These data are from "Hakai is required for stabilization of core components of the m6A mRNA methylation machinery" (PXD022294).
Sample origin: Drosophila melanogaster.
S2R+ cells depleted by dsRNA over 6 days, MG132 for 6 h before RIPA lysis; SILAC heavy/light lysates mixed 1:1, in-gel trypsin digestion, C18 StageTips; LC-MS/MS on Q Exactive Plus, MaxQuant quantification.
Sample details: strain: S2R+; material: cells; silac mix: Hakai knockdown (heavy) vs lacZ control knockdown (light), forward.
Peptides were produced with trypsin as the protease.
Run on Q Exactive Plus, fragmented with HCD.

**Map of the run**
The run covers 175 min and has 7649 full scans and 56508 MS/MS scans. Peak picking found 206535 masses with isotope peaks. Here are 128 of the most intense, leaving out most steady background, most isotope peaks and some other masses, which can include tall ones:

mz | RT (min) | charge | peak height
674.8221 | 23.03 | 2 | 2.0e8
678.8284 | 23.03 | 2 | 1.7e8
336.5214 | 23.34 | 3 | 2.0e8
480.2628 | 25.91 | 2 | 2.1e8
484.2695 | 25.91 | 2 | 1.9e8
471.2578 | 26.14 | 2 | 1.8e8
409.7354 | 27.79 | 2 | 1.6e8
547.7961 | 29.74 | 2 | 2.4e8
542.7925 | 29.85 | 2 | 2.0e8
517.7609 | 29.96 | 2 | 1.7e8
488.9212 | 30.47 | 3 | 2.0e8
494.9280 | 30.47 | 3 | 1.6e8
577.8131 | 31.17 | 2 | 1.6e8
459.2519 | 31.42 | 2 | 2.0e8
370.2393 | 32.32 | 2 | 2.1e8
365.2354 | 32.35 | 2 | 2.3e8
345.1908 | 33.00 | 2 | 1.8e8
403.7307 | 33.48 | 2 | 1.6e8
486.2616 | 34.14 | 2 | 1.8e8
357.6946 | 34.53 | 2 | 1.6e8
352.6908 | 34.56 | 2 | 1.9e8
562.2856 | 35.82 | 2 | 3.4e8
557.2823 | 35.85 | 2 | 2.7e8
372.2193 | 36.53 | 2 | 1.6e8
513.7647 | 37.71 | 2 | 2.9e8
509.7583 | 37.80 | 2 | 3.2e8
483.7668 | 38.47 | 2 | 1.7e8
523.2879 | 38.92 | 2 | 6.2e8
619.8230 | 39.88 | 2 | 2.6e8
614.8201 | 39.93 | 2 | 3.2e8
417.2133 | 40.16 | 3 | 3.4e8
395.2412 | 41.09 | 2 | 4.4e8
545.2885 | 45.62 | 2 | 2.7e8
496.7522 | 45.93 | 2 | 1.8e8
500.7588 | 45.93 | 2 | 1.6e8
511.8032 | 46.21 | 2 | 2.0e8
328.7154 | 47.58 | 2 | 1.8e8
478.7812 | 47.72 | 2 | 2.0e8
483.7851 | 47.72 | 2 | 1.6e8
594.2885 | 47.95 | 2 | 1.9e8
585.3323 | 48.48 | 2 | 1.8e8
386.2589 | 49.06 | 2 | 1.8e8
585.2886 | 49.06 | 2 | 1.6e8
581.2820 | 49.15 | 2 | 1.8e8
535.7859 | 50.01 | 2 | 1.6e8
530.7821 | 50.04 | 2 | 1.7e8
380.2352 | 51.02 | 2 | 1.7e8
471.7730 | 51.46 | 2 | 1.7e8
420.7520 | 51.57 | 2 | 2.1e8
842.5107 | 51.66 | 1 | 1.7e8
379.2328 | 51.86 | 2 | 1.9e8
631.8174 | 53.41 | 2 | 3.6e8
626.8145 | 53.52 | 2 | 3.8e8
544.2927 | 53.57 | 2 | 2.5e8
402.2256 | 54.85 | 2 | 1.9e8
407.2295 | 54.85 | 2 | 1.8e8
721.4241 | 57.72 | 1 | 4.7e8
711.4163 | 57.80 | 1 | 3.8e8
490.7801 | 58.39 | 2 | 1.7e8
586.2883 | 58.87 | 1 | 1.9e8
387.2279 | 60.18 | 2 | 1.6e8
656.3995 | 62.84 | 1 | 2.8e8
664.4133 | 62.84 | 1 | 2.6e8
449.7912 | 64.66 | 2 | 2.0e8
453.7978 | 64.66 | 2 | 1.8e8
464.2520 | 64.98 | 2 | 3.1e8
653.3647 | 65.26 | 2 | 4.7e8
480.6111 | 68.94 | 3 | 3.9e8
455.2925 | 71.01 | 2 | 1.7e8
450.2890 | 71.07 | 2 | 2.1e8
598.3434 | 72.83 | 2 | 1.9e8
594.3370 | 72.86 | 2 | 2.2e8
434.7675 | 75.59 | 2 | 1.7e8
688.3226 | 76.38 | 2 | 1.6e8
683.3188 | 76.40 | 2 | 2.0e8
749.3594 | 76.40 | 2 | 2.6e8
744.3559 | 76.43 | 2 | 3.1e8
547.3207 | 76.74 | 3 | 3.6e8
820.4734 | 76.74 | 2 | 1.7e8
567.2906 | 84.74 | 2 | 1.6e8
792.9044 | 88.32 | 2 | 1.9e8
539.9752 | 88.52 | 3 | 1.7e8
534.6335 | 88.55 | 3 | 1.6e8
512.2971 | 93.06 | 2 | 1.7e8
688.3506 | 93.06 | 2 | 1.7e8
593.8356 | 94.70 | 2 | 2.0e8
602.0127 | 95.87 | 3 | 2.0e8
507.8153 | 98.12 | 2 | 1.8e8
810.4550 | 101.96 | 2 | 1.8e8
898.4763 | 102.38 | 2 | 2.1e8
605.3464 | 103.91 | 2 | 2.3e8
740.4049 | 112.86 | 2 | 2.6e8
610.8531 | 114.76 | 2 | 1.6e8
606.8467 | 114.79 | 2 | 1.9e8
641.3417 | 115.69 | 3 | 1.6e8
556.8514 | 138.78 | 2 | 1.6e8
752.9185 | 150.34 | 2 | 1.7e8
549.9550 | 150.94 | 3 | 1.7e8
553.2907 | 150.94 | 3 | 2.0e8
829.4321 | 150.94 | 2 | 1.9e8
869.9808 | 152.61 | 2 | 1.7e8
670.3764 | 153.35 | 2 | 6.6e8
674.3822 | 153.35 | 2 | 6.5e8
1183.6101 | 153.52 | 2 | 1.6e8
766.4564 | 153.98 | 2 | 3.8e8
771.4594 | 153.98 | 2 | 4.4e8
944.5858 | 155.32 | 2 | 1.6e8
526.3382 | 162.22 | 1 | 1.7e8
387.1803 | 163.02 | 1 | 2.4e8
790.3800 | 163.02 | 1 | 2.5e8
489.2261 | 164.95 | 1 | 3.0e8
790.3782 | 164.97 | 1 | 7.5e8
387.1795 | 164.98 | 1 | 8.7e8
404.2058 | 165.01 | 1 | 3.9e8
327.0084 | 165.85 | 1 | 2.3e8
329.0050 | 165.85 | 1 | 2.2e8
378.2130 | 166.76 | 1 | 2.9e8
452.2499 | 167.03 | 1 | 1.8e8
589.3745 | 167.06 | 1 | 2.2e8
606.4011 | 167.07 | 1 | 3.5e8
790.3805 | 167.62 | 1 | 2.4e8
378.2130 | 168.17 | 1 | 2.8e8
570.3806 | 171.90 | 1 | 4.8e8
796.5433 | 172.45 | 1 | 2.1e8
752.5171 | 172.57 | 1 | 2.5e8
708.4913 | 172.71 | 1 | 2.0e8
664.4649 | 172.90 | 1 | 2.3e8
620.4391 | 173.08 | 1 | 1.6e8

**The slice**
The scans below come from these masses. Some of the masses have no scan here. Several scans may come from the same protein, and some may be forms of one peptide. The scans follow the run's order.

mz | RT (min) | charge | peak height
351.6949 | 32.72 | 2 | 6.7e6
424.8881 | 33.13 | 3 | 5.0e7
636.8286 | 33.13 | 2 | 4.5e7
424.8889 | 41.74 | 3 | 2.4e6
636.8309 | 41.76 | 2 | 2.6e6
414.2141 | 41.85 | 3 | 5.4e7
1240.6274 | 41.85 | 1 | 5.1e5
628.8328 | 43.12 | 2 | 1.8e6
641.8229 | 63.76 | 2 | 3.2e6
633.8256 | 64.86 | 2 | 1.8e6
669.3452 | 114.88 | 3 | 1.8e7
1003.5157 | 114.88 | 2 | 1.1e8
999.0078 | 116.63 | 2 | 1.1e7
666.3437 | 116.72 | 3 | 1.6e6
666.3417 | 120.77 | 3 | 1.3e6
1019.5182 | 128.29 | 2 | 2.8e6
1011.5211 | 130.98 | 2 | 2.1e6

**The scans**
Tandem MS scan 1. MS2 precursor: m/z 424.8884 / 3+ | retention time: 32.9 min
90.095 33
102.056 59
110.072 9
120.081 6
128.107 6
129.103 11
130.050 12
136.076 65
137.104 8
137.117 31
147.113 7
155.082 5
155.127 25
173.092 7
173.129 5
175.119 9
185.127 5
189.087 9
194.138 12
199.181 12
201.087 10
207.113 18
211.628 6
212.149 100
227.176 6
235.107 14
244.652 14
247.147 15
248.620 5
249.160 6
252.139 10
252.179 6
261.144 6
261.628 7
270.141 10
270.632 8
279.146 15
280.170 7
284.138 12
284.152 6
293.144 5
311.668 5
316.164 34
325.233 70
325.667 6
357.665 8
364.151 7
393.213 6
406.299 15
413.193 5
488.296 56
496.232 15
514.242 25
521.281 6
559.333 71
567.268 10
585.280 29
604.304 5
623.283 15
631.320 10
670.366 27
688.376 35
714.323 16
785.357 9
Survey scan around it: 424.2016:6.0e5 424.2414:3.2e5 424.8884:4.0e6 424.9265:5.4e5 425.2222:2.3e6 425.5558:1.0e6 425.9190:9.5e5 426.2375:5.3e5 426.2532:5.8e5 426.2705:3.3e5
Fragment assignments: 155.13 is y1; 212.15 is y2; 325.23 is y3; 488.30 is y4; 244.65 is y4++; 559.33 is y5; 280.17 is y5++; 688.38 is y6; 284.15 is b2; 413.19 is b3; 514.24 is b4; 585.28 is b5; 293.14 is b5++; 714.32 is b6; 357.67 is b6++; 785.36 is b7; 137.12 is y1-H2O; 194.14 is y2-H2O; 670.37 is y6-H2O; 496.23 is b4-H2O; 248.62 is b4-H2O++; 521.28 is b5-CH4SO; 567.27 is b5-H2O; 284.14 is b5-H2O++; 155.08 is int. TA-H2O; 173.09 is int. TA; 201.09 is int. AE; 207.11 is int. AY-CO; 235.11 is int. AY; 364.15 is int. EAY; 102.06 is Imm-E; 136.08 is Imm-Y
Best hit: M[+15.9949]K[+8.0142]ETAEAYLGK[+8.0142]
Posterior probability: 0.99
From: Heat shock 70 kDa protein cognate 4 (Hsc70-4, P11147) (or a close relative)

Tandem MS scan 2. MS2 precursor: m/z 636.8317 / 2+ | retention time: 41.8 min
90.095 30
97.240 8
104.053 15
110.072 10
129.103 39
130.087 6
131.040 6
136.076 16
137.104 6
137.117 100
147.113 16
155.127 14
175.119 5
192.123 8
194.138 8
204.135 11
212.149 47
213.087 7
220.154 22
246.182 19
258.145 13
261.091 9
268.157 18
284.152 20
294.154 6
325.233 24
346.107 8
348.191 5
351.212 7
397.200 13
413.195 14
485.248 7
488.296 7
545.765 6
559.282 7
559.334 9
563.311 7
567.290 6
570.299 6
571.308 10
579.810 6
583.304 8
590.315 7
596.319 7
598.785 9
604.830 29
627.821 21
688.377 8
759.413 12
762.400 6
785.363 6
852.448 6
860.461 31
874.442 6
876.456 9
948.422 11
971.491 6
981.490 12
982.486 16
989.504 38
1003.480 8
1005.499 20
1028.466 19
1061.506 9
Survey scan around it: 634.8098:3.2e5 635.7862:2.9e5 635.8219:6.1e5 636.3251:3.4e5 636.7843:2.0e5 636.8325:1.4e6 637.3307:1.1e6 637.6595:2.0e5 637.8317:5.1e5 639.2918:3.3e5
The same neutral mass as scan 1, in a different charge state, but 9 min later. Shared peaks include that scan's b3, b7, y1, y2, y3, y4, y5 and y6.
Fragment assignments: 155.13 is y1; 212.15 is y2; 325.23 is y3; 488.30 is y4; 559.33 is y5; 688.38 is y6; 759.41 is y7; 860.46 is y8; 989.50 is y9; 563.31 is y10++; 284.15 is b2; 413.20 is b3; 785.36 is b7; 948.42 is b8; 1061.51 is b9; 137.12 is y1-H2O; 194.14 is y2-H2O; 971.49 is y9-H2O; 220.15 is b2-CH4SO; 604.83 is parent-CH4SO++; 627.82 is parent-H2O++; 348.19 is int. AYL; 104.05 is Imm-M; 136.08 is Imm-Y
Best hit: M[+15.9949]K[+8.0142]ETAEAYLGK[+8.0142]
Posterior probability: 0.99
From: Heat shock 70 kDa protein cognate 4 (Hsc70-4, P11147) (or a close relative)

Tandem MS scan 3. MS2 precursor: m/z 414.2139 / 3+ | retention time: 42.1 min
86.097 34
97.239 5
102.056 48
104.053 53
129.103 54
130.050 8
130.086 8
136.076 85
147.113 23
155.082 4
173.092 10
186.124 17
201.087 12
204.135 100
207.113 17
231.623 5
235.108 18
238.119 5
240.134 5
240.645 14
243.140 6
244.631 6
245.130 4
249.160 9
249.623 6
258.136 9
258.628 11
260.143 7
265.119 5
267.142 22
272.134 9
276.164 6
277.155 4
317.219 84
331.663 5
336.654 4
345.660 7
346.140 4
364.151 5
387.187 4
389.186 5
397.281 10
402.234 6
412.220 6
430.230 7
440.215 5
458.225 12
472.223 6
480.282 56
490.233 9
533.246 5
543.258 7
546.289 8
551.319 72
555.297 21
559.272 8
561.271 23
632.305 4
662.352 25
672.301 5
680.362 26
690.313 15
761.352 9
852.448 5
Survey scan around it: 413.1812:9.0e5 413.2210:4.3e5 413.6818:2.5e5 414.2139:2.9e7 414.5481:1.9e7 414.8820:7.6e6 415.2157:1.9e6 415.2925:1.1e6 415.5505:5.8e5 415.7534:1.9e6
Fragment assignments: 147.11 is y1; 204.14 is y2; 317.22 is y3; 480.28 is y4; 240.65 is y4++; 551.32 is y5; 276.16 is y5++; 680.36 is y6; 852.45 is y8; 555.30 is y10++; 260.14 is b2; 389.19 is b3; 490.23 is b4; 561.27 is b5; 690.31 is b6; 345.66 is b6++; 761.35 is b7; 129.10 is y1-H2O; 130.09 is y1-NH3; 186.12 is y2-H2O; 662.35 is y6-H2O; 546.29 is y10-H2O++; 472.22 is b4-H2O; 543.26 is b5-H2O; 272.13 is b5-H2O++; 672.30 is b6-H2O; 336.65 is b6-H2O++; 155.08 is int. TA-H2O; 173.09 is int. TA; 201.09 is int. AE; 207.11 is int. AY-CO; 235.11 is int. AY; 249.16 is int. YL-CO; 277.16 is int. YL; 346.14 is int. EAY-H2O; 364.15 is int. EAY; 430.23 is int. KETA; 86.10 is Imm-L/I; 102.06 is Imm-E; 104.05 is Imm-M; 136.08 is Imm-Y
Best hit: MKETAEAYLGK
Posterior probability: 0.99
From: Heat shock 70 kDa protein cognate 4 (Hsc70-4, P11147) (or a close relative)

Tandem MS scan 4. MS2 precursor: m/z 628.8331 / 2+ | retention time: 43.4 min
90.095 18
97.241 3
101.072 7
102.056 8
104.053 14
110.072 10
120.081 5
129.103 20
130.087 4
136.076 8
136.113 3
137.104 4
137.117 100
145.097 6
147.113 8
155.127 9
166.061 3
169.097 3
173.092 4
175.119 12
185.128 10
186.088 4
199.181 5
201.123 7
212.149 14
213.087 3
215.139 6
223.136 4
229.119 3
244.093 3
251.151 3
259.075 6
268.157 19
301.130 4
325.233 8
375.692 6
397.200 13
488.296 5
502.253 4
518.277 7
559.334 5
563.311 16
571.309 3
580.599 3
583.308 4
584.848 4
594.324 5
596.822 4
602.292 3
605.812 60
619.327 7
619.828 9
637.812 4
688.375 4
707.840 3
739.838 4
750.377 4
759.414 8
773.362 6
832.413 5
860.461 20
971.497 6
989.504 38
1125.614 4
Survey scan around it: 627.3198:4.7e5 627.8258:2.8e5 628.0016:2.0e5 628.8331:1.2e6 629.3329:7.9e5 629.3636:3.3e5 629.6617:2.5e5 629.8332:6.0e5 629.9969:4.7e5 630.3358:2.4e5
Relative to scan 1, the neutral mass is about 15.99 Da lighter. Recurring here: scan 1's y1, y2, y3, y4, y5 and y6. Moved by the same mass: that scan's b2 to 268.16, b3 to 397.20.
Fragment assignments: 155.13 is y1; 212.15 is y2; 325.23 is y3; 488.30 is y4; 559.33 is y5; 688.38 is y6; 759.41 is y7; 860.46 is y8; 989.50 is y9; 1125.61 is y10; 563.31 is y10++; 268.16 is b2; 397.20 is b3; 137.12 is y1-H2O; 971.50 is y9-H2O; 619.83 is parent-H2O++; 102.06 is Imm-E; 104.05 is Imm-M; 136.08 is Imm-Y
Best hit: MK[+8.0142]ETAEAYLGK[+8.0142]
Posterior probability: 0.99
From: Heat shock 70 kDa protein cognate 4 (Hsc70-4, P11147) (or a close relative)

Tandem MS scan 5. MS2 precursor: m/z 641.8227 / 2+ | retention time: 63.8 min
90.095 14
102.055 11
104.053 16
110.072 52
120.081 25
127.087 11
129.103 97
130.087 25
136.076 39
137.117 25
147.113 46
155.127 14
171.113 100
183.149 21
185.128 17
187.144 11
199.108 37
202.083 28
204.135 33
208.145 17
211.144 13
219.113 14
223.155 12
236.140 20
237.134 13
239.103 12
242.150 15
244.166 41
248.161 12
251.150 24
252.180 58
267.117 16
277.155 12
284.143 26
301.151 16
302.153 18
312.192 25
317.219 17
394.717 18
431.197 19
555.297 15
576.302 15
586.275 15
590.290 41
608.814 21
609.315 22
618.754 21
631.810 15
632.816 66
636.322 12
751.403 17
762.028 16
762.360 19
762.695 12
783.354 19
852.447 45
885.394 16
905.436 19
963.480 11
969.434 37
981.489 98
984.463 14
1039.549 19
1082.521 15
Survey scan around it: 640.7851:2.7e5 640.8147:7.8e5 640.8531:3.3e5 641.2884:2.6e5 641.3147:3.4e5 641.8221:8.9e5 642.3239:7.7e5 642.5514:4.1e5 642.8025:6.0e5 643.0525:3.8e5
Against scan 3, the neutral mass is about 42.01 Da heavier. Recurring here: scan 3's y1, y2, y3, y8 and y10++. Moved by the same mass: scan 3's b2 to 302.15, b3 to 431.20.
Fragment assignments: 147.11 is y1; 204.14 is y2; 317.22 is y3; 751.40 is y7; 852.45 is y8; 981.49 is y9; 555.30 is y10++; 302.15 is b2; 431.20 is b3; 129.10 is y1-H2O; 130.09 is y1-NH3; 963.48 is y9-H2O; 284.14 is b2-H2O; 632.82 is parent-H2O++; 102.06 is Imm-E; 104.05 is Imm-M; 136.08 is Imm-Y
Best hit: [+42.0106]-MKETAEAYLGK
Posterior probability: 0.85
From: Heat shock 70 kDa protein cognate 4 (Hsc70-4, P11147) (or a close relative)

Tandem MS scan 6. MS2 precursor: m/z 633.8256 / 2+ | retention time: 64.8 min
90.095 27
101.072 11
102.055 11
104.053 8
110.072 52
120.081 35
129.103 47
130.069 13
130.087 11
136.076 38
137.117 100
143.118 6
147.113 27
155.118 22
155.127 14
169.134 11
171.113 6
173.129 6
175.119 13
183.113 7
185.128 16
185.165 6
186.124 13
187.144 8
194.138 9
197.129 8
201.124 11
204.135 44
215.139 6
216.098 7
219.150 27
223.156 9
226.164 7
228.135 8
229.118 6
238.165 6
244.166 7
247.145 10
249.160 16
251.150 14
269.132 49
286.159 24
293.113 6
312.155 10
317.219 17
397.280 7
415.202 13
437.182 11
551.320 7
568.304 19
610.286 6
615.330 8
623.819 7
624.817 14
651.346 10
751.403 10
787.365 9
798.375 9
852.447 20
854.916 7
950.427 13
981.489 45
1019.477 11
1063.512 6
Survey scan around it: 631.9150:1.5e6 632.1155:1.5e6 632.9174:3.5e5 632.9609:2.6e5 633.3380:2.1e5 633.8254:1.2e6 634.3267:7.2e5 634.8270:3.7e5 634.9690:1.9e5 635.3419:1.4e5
Compared with scan 3, the neutral mass is about 26.02 Da heavier. Shared peaks include that scan's y1, y2, y3, y5 and y8. Moved by the same mass: that scan's b2 to 286.16, b3 to 415.20, b7 to 787.37.
Fragment assignments: 147.11 is y1; 204.14 is y2; 317.22 is y3; 551.32 is y5; 751.40 is y7; 852.45 is y8; 981.49 is y9; 286.16 is b2; 415.20 is b3; 787.37 is b7; 950.43 is b8; 1063.51 is b9; 129.10 is y1-H2O; 130.09 is y1-NH3; 186.12 is y2-H2O; 269.13 is b2-NH3; 130.07 is a1; 624.82 is parent-H2O++; 102.06 is Imm-E; 104.05 is Imm-M; 136.08 is Imm-Y
Best hit: [+26.0157]-MKETAEAYLGK
Posterior probability: 0.80
From: Heat shock 70 kDa protein cognate 4 (Hsc70-4, P11147) (or a close relative), if the peptide is right

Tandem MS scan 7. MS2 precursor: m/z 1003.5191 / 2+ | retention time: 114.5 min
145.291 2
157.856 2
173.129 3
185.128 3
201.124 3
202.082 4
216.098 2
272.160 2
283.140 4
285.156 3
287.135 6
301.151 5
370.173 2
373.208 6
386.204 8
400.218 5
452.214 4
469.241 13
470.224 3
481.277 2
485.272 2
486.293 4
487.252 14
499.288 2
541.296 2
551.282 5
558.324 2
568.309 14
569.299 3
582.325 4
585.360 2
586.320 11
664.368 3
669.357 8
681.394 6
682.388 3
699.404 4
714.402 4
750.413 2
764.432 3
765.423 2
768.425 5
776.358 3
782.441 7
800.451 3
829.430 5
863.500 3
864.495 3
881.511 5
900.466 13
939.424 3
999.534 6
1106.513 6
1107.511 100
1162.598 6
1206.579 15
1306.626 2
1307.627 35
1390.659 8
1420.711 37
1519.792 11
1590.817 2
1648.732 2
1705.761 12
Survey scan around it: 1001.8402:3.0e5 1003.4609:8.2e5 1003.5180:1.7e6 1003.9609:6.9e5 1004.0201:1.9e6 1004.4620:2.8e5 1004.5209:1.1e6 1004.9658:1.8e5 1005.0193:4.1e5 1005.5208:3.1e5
Fragment assignments: 185.13 is y1; 400.22 is y3; 776.36 is y6; 939.42 is y7; 1107.51 is y9; 1206.58 is y10; 1307.63 is y11; 1420.71 is y12; 1519.79 is y13; 1590.82 is y14; 201.12 is b2; 487.25 is b5; 586.32 is b6; 699.40 is b7; 800.45 is b8; 469.24 is b5-H2O; 470.22 is b5-NH3; 568.31 is b6-H2O; 569.30 is b6-NH3; 681.39 is b7-H2O; 782.44 is b8-H2O; 881.51 is b9-H2O; 173.13 is a2; 558.32 is a6; 216.10 is int. TN; 285.16 is int. NAV; 287.14 is int. TNA; 386.20 is int. VTNA
Best hit: TVTNAVITVPAYFNDSQR[+10.0083]
Posterior probability: 0.99
From: Heat shock 70 kDa protein cognate 4 (Hsc70-4, P11147)

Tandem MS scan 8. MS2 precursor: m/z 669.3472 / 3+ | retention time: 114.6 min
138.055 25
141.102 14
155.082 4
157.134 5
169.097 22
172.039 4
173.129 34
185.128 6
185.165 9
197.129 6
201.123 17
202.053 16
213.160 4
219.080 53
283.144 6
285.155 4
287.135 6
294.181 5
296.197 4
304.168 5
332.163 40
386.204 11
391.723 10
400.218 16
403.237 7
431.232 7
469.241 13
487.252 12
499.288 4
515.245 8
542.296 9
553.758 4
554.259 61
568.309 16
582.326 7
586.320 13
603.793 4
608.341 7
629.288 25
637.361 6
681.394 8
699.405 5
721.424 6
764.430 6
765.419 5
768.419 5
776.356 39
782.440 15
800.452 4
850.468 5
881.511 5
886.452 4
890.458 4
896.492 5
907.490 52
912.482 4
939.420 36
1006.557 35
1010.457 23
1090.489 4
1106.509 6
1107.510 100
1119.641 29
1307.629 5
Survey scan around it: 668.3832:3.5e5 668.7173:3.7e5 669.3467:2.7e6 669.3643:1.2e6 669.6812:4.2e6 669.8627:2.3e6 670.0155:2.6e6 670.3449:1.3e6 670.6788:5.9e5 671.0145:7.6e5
Same neutral mass as scan 7, in a different charge state and at about the same time. Shared peaks include that scan's b7, b8, y1, y3, y6, y7, y9 and y11.
Fragment assignments: 185.13 is y1; 400.22 is y3; 515.25 is y4; 629.29 is y5; 776.36 is y6; 939.42 is y7; 1010.46 is y8; 1107.51 is y9; 554.26 is y9++; 603.79 is y10++; 1307.63 is y11; 201.12 is b2; 487.25 is b5; 586.32 is b6; 699.41 is b7; 800.45 is b8; 1090.49 is y9-NH3; 469.24 is b5-H2O; 568.31 is b6-H2O; 681.39 is b7-H2O; 782.44 is b8-H2O; 881.51 is b9-H2O; 173.13 is a2; 141.10 is int. PA-CO; 169.10 is int. PA; 185.17 is int. VI-CO; 197.13 is int. VP; 213.16 is int. VI; 285.16 is int. NAV; 287.14 is int. TNA; 332.16 is int. PAY; 386.20 is int. VTNA; 431.23 is int. VPAY
Best hit: TVTNAVITVPAYFNDSQR[+10.0083]
Posterior probability: 0.99
From: Heat shock 70 kDa protein cognate 4 (Hsc70-4, P11147)

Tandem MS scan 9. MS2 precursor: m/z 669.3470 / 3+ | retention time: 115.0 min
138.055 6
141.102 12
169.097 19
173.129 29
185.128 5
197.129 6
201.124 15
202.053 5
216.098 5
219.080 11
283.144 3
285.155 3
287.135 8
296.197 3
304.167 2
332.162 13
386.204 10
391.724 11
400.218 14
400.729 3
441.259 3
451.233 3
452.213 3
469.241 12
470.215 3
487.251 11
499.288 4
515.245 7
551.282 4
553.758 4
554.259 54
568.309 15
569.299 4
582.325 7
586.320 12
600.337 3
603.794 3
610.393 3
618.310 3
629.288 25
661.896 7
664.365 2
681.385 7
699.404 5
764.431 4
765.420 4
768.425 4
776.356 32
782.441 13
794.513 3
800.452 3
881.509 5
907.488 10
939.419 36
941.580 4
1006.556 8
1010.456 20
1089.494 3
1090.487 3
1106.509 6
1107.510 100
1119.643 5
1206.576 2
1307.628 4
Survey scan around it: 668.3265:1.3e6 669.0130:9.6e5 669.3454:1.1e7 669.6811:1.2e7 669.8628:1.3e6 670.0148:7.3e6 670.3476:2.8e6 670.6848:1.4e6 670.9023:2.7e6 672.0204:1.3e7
Same precursor as scan 8 and at about the same time. The peaks in common include scan 8's y5, y6, y7, y8, y9, y9++, y10++ and y11.
Fragment assignments: 185.13 is y1; 400.22 is y3; 515.25 is y4; 629.29 is y5; 776.36 is y6; 939.42 is y7; 470.22 is y7++; 1010.46 is y8; 1107.51 is y9; 554.26 is y9++; 1206.58 is y10; 603.79 is y10++; 1307.63 is y11; 201.12 is b2; 487.25 is b5; 586.32 is b6; 699.40 is b7; 800.45 is b8; 1089.49 is y9-H2O; 1090.49 is y9-NH3; 469.24 is b5-H2O; 568.31 is b6-H2O; 782.44 is b8-H2O; 881.51 is b9-H2O; 173.13 is a2; 141.10 is int. PA-CO; 169.10 is int. PA; 197.13 is int. VP; 216.10 is int. TN; 285.16 is int. NAV; 287.14 is int. TNA; 332.16 is int. PAY; 386.20 is int. VTNA
Best hit: TVTNAVITVPAYFNDSQR[+10.0083]
Posterior probability: 0.99
From: Heat shock 70 kDa protein cognate 4 (Hsc70-4, P11147)

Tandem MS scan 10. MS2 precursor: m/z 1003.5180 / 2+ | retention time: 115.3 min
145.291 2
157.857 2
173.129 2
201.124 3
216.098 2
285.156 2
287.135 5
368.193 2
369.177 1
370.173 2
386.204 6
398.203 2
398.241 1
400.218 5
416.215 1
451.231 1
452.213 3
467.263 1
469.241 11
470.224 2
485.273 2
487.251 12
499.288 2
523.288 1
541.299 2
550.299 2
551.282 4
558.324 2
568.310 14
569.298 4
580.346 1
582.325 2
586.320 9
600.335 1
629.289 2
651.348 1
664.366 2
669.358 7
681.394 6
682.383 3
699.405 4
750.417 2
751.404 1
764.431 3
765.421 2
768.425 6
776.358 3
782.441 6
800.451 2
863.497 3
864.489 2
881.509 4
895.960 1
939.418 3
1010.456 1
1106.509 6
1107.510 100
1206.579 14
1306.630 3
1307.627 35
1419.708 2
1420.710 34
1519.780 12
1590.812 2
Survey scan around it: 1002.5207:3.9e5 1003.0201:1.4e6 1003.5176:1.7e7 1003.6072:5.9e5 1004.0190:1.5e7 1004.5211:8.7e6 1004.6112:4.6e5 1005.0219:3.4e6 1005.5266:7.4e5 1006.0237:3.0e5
Same neutral mass as scan 8, at another charge. The peaks in common include that scan's b8, y3, y5, y6, y7, y8, y9 and y11.
Fragment assignments: 400.22 is y3; 629.29 is y5; 776.36 is y6; 939.42 is y7; 1010.46 is y8; 1107.51 is y9; 1206.58 is y10; 1307.63 is y11; 1420.71 is y12; 1519.78 is y13; 1590.81 is y14; 201.12 is b2; 416.22 is b4; 487.25 is b5; 586.32 is b6; 699.41 is b7; 800.45 is b8; 398.20 is b4-H2O; 469.24 is b5-H2O; 470.22 is b5-NH3; 568.31 is b6-H2O; 569.30 is b6-NH3; 681.39 is b7-H2O; 682.38 is b7-NH3; 782.44 is b8-H2O; 881.51 is b9-H2O; 173.13 is a2; 558.32 is a6; 216.10 is int. TN; 285.16 is int. NAV; 287.14 is int. TNA; 386.20 is int. VTNA; 398.24 is int. NAVI
Best hit: TVTNAVITVPAYFNDSQR[+10.0083]
Posterior probability: 0.99
From: Heat shock 70 kDa protein cognate 4 (Hsc70-4, P11147)

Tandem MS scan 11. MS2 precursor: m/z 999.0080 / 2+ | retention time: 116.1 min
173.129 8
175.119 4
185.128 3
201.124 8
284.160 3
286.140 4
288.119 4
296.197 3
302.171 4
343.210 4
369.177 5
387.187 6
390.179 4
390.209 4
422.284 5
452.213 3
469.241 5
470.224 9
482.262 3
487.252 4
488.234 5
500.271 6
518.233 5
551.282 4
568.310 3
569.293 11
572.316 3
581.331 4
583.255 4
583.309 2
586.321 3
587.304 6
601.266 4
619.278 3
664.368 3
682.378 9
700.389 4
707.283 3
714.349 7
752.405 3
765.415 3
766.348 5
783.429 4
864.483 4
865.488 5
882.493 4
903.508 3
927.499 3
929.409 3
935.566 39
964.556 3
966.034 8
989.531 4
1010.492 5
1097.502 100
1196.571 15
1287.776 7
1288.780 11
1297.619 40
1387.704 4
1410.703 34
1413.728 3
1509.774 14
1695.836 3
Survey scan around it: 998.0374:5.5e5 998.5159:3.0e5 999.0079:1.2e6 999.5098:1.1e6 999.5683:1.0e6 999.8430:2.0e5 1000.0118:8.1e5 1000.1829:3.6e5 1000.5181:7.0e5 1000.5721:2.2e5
Fragment assignments: 175.12 is y1; 390.21 is y3; 619.28 is y5; 766.35 is y6; 929.41 is y7; 1097.50 is y9; 1196.57 is y10; 1297.62 is y11; 1410.70 is y12; 1509.77 is y13; 1695.84 is y15; 201.12 is b2; 302.17 is b3; 488.23 is b5; 587.30 is b6; 700.39 is b7; 601.27 is y5-H2O; 284.16 is b3-H2O; 470.22 is b5-H2O; 569.29 is b6-H2O; 682.38 is b7-H2O; 783.43 is b8-H2O; 882.49 is b9-H2O; 173.13 is a2; 286.14 is int. N[+0.9840]AV; 288.12 is int. TN[+0.9840]A; 387.19 is int. VTN[+0.9840]A
Best hit: TVTN[+0.9840]AVITVPAYFNDSQR
Posterior probability: 0.98
From: Heat shock 70 kDa protein cognate 4 (Hsc70-4, P11147)

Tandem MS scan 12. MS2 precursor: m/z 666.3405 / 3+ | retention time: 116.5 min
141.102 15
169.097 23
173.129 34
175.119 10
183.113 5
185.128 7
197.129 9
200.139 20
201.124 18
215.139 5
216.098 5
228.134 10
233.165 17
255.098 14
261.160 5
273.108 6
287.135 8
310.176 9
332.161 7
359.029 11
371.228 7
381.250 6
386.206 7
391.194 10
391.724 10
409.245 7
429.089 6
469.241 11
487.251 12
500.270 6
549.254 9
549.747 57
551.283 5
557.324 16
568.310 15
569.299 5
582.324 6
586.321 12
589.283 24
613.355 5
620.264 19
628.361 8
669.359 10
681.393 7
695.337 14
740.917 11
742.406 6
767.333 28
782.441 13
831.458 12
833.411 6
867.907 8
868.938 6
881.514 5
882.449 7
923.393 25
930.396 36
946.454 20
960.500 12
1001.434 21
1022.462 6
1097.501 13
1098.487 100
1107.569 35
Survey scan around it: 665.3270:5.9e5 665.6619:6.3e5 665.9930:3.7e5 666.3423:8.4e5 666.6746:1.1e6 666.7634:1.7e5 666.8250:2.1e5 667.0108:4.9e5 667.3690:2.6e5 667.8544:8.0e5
Compared with scan 9, the neutral mass is about 9.02 Da lighter. Recurring here: that scan's b2, b5 and b6. Moved by the same mass: that scan's y3 to 391.19, y5 to 620.26, y6 to 767.33, y7 to 930.40, y8 to 1001.43.
Fragment assignments: 175.12 is y1; 391.19 is y3; 620.26 is y5; 767.33 is y6; 930.40 is y7; 1001.43 is y8; 1098.49 is y9; 549.75 is y9++; 201.12 is b2; 487.25 is b5; 586.32 is b6; 287.14 is y2-NH3; 183.11 is b2-H2O; 469.24 is b5-H2O; 568.31 is b6-H2O; 569.30 is b6-NH3; 681.39 is b7-H2O; 782.44 is b8-H2O; 881.51 is b9-H2O; 173.13 is a2; 141.10 is int. PA-CO; 169.10 is int. PA; 197.13 is int. VP; 215.14 is int. IT; 216.10 is int. TN; 332.16 is int. PAY; 386.21 is int. VTNA
Best hit: TVTNAVITVPAYFNDSQ[+0.9840]R
Posterior probability: 0.95
From: Heat shock 70 kDa protein cognate 4 (Hsc70-4, P11147)

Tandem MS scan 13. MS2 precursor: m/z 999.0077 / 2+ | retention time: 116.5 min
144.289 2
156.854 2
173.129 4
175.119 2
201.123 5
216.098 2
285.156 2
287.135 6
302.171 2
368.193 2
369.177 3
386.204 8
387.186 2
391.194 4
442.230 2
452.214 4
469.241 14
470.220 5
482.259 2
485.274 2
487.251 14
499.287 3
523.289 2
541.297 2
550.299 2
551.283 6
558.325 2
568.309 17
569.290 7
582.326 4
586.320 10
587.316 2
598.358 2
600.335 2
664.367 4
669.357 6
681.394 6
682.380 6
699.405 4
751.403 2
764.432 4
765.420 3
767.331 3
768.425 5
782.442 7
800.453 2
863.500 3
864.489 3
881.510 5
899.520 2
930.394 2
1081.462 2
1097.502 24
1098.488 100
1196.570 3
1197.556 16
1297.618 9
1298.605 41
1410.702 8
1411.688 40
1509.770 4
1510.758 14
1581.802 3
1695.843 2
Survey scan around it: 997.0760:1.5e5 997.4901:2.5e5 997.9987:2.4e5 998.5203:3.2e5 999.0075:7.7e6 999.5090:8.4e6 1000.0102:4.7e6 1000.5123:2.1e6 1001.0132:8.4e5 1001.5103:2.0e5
The same precursor as scan 11 and at about the same time. A modification may sit on another residue here, which would move the fragments between the two sites. Shared peaks include scan 11's b2, b3, y1 and y15.
Fragment assignments: 175.12 is y1; 391.19 is y3; 767.33 is y6; 930.39 is y7; 1098.49 is y9; 1197.56 is y10; 1298.61 is y11; 1411.69 is y12; 1510.76 is y13; 1581.80 is y14; 1695.84 is y15; 201.12 is b2; 302.17 is b3; 487.25 is b5; 586.32 is b6; 699.41 is b7; 800.45 is b8; 899.52 is b9; 287.14 is y2-NH3; 1081.46 is y9-NH3; 469.24 is b5-H2O; 470.22 is b5-NH3; 568.31 is b6-H2O; 569.29 is b6-NH3; 681.39 is b7-H2O; 682.38 is b7-NH3; 782.44 is b8-H2O; 881.51 is b9-H2O; 173.13 is a2; 558.33 is a6; 216.10 is int. TN; 285.16 is int. NAV; 386.20 is int. VTNA
Best hit: TVTNAVITVPAYFNDSQ[+0.9840]R
Posterior probability: 0.95
From: Heat shock 70 kDa protein cognate 4 (Hsc70-4, P11147)

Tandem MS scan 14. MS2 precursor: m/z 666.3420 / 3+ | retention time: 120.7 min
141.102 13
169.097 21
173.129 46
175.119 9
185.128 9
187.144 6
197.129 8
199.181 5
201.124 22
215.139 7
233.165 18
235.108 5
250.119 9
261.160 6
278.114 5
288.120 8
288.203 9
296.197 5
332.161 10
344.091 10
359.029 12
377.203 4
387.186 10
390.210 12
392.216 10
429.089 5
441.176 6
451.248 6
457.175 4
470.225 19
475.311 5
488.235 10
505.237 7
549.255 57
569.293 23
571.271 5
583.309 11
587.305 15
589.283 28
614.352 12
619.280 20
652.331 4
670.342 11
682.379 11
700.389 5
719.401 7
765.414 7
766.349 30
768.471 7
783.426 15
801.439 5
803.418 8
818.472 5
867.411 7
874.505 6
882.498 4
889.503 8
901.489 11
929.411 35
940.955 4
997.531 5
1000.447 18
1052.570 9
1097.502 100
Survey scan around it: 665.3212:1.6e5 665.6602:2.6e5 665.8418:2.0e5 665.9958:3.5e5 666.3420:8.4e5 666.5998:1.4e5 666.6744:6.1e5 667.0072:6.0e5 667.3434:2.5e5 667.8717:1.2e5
Same neutral mass as scan 11, in a different charge state, but 5 min later. The peaks in common include scan 11's b6, b7, y1, y3, y5, y6, y7 and y9.
Fragment assignments: 175.12 is y1; 390.21 is y3; 505.24 is y4; 619.28 is y5; 766.35 is y6; 929.41 is y7; 1000.45 is y8; 1097.50 is y9; 549.26 is y9++; 201.12 is b2; 488.24 is b5; 587.31 is b6; 700.39 is b7; 801.44 is b8; 470.23 is b5-H2O; 569.29 is b6-H2O; 682.38 is b7-H2O; 783.43 is b8-H2O; 882.50 is b9-H2O; 173.13 is a2; 141.10 is int. PA-CO; 169.10 is int. PA; 187.14 is int. IT-CO; 197.13 is int. VP; 215.14 is int. IT; 235.11 is int. AY; 288.12 is int. TN[+0.9840]A; 332.16 is int. PAY; 387.19 is int. VTN[+0.9840]A
Best hit: TVTN[+0.9840]AVITVPAYFNDSQR
Posterior probability: 0.95
From: Heat shock 70 kDa protein cognate 4 (Hsc70-4, P11147)

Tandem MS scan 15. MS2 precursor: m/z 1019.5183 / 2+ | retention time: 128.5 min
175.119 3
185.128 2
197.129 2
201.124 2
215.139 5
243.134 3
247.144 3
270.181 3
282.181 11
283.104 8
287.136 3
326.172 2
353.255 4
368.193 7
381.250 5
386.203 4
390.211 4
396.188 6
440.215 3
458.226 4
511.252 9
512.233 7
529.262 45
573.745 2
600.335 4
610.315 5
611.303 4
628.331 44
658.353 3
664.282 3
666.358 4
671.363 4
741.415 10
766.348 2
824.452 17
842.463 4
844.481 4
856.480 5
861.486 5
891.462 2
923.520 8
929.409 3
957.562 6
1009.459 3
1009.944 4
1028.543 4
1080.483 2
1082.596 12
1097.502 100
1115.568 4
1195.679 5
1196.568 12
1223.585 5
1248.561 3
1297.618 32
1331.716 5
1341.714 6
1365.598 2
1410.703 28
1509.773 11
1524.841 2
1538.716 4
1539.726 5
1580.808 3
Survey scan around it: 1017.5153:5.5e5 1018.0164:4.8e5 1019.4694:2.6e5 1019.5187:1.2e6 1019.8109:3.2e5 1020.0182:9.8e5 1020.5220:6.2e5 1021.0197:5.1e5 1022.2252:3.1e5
Relative to scan 14, this peptide measures about 41.02 Da heavier. Shared peaks include that scan's y1, y3, y6, y7 and y9. Moved by the same mass: that scan's b5 to 529.26, b6 to 628.33, b7 to 741.42, b8 to 842.46.
Fragment assignments: 175.12 is y1; 390.21 is y3; 766.35 is y6; 929.41 is y7; 1097.50 is y9; 1196.57 is y10; 1297.62 is y11; 1410.70 is y12; 1509.77 is y13; 1580.81 is y14; 243.13 is b2; 458.23 is b4; 529.26 is b5; 628.33 is b6; 741.42 is b7; 842.46 is b8; 1080.48 is y9-NH3; 326.17 is b3-H2O; 440.22 is b4-H2O; 511.25 is b5-H2O; 512.23 is b5-NH3; 610.32 is b6-H2O; 611.30 is b6-NH3; 824.45 is b8-H2O; 923.52 is b9-H2O; 215.14 is a2; 600.34 is a6; 197.13 is int. VP; 201.12 is int. VT; 287.14 is int. TNA; 386.20 is int. VTNA
Best hit: [+42.0106]-TVTNAVITVPAYFNDSQR
Posterior probability: 0.80
From: Heat shock 70 kDa protein cognate 4 (Hsc70-4, P11147), if the peptide is right

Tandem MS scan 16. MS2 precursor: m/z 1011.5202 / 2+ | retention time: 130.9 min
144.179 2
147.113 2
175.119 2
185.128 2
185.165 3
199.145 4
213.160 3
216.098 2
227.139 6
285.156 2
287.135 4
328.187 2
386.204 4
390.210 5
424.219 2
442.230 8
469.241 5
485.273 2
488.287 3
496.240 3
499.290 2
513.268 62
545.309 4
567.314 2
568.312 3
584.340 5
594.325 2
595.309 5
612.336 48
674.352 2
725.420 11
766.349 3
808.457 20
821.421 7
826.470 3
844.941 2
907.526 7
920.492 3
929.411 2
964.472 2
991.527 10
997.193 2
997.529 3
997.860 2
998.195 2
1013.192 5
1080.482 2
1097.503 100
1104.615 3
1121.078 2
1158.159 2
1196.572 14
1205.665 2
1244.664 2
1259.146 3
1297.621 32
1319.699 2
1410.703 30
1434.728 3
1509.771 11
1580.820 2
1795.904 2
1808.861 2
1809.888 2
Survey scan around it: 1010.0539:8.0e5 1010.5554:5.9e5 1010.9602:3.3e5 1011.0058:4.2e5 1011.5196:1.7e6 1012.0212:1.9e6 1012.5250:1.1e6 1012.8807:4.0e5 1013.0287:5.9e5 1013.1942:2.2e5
Relative to scan 14, the neutral mass is about 25.02 Da heavier. Shared peaks include that scan's y1, y3, y6, y7 and y9. Shifted by that mass: scan 14's b5 to 513.27, b6 to 612.34, b7 to 725.42, b8 to 826.47.
Fragment assignments: 175.12 is y1; 390.21 is y3; 766.35 is y6; 929.41 is y7; 1097.50 is y9; 1196.57 is y10; 1297.62 is y11; 1410.70 is y12; 1509.77 is y13; 1580.82 is y14; 1795.90 is y16; 227.14 is b2; 328.19 is b3; 442.23 is b4; 513.27 is b5; 612.34 is b6; 725.42 is b7; 826.47 is b8; 1080.48 is y9-NH3; 424.22 is b4-H2O; 496.24 is b5-NH3; 594.33 is b6-H2O; 595.31 is b6-NH3; 808.46 is b8-H2O; 907.53 is b9-H2O; 199.15 is a2; 485.27 is a5; 584.34 is a6; 185.17 is int. VI-CO; 213.16 is int. VI; 216.10 is int. TN; 285.16 is int. NAV; 287.14 is int. TNA; 386.20 is int. VTNA
Best hit: [+26.0157]-TVTNAVITVPAYFNDSQR
Posterior probability: 0.85
From: Heat shock 70 kDa protein cognate 4 (Hsc70-4, P11147)

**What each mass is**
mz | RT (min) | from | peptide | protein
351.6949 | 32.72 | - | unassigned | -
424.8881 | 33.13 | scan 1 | M[+15.9949]K[+8.0142]ETAEAYLGK[+8.0142] | Hsc70-4 (or a close relative)
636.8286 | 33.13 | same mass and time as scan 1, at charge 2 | M[+15.9949]K[+8.0142]ETAEAYLGK[+8.0142] | Hsc70-4 (or a close relative)
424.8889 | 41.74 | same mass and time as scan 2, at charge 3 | M[+15.9949]K[+8.0142]ETAEAYLGK[+8.0142] | Hsc70-4 (or a close relative)
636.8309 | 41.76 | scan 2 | M[+15.9949]K[+8.0142]ETAEAYLGK[+8.0142] | Hsc70-4 (or a close relative)
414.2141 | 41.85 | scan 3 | MKETAEAYLGK | Hsc70-4 (or a close relative)
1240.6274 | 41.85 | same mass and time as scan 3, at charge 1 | MKETAEAYLGK | Hsc70-4 (or a close relative)
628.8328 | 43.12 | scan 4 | MK[+8.0142]ETAEAYLGK[+8.0142] | Hsc70-4 (or a close relative)
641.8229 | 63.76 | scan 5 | [+42.0106]-MKETAEAYLGK | Hsc70-4 (or a close relative)
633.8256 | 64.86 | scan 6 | [+26.0157]-MKETAEAYLGK (uncertain) | Hsc70-4 (or a close relative), if the peptide is right
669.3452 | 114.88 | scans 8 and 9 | TVTNAVITVPAYFNDSQR[+10.0083] | Hsc70-4
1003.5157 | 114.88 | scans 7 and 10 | TVTNAVITVPAYFNDSQR[+10.0083] | Hsc70-4
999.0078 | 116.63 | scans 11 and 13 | TVTN[+0.9840]AVITVPAYFNDSQR | Hsc70-4
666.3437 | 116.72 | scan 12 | TVTNAVITVPAYFNDSQ[+0.9840]R | Hsc70-4
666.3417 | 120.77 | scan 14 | TVTN[+0.9840]AVITVPAYFNDSQR | Hsc70-4
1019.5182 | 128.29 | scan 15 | [+42.0106]-TVTNAVITVPAYFNDSQR (uncertain) | Hsc70-4, if the peptide is right
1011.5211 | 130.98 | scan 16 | [+26.0157]-TVTNAVITVPAYFNDSQR | Hsc70-4

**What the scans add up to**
- Scans 1, 2, 3, 4, 5, 7, 8, 9, 10, 11, 12, 13, 14 and 16: 2 peptides of Heat shock 70 kDa protein cognate 4 (Hsc70-4, P11147). These scans cover residues 127-155 of its 651 residues. 1 of the peptides could also come from a close relative. Scans 6 and 15 may belong here too.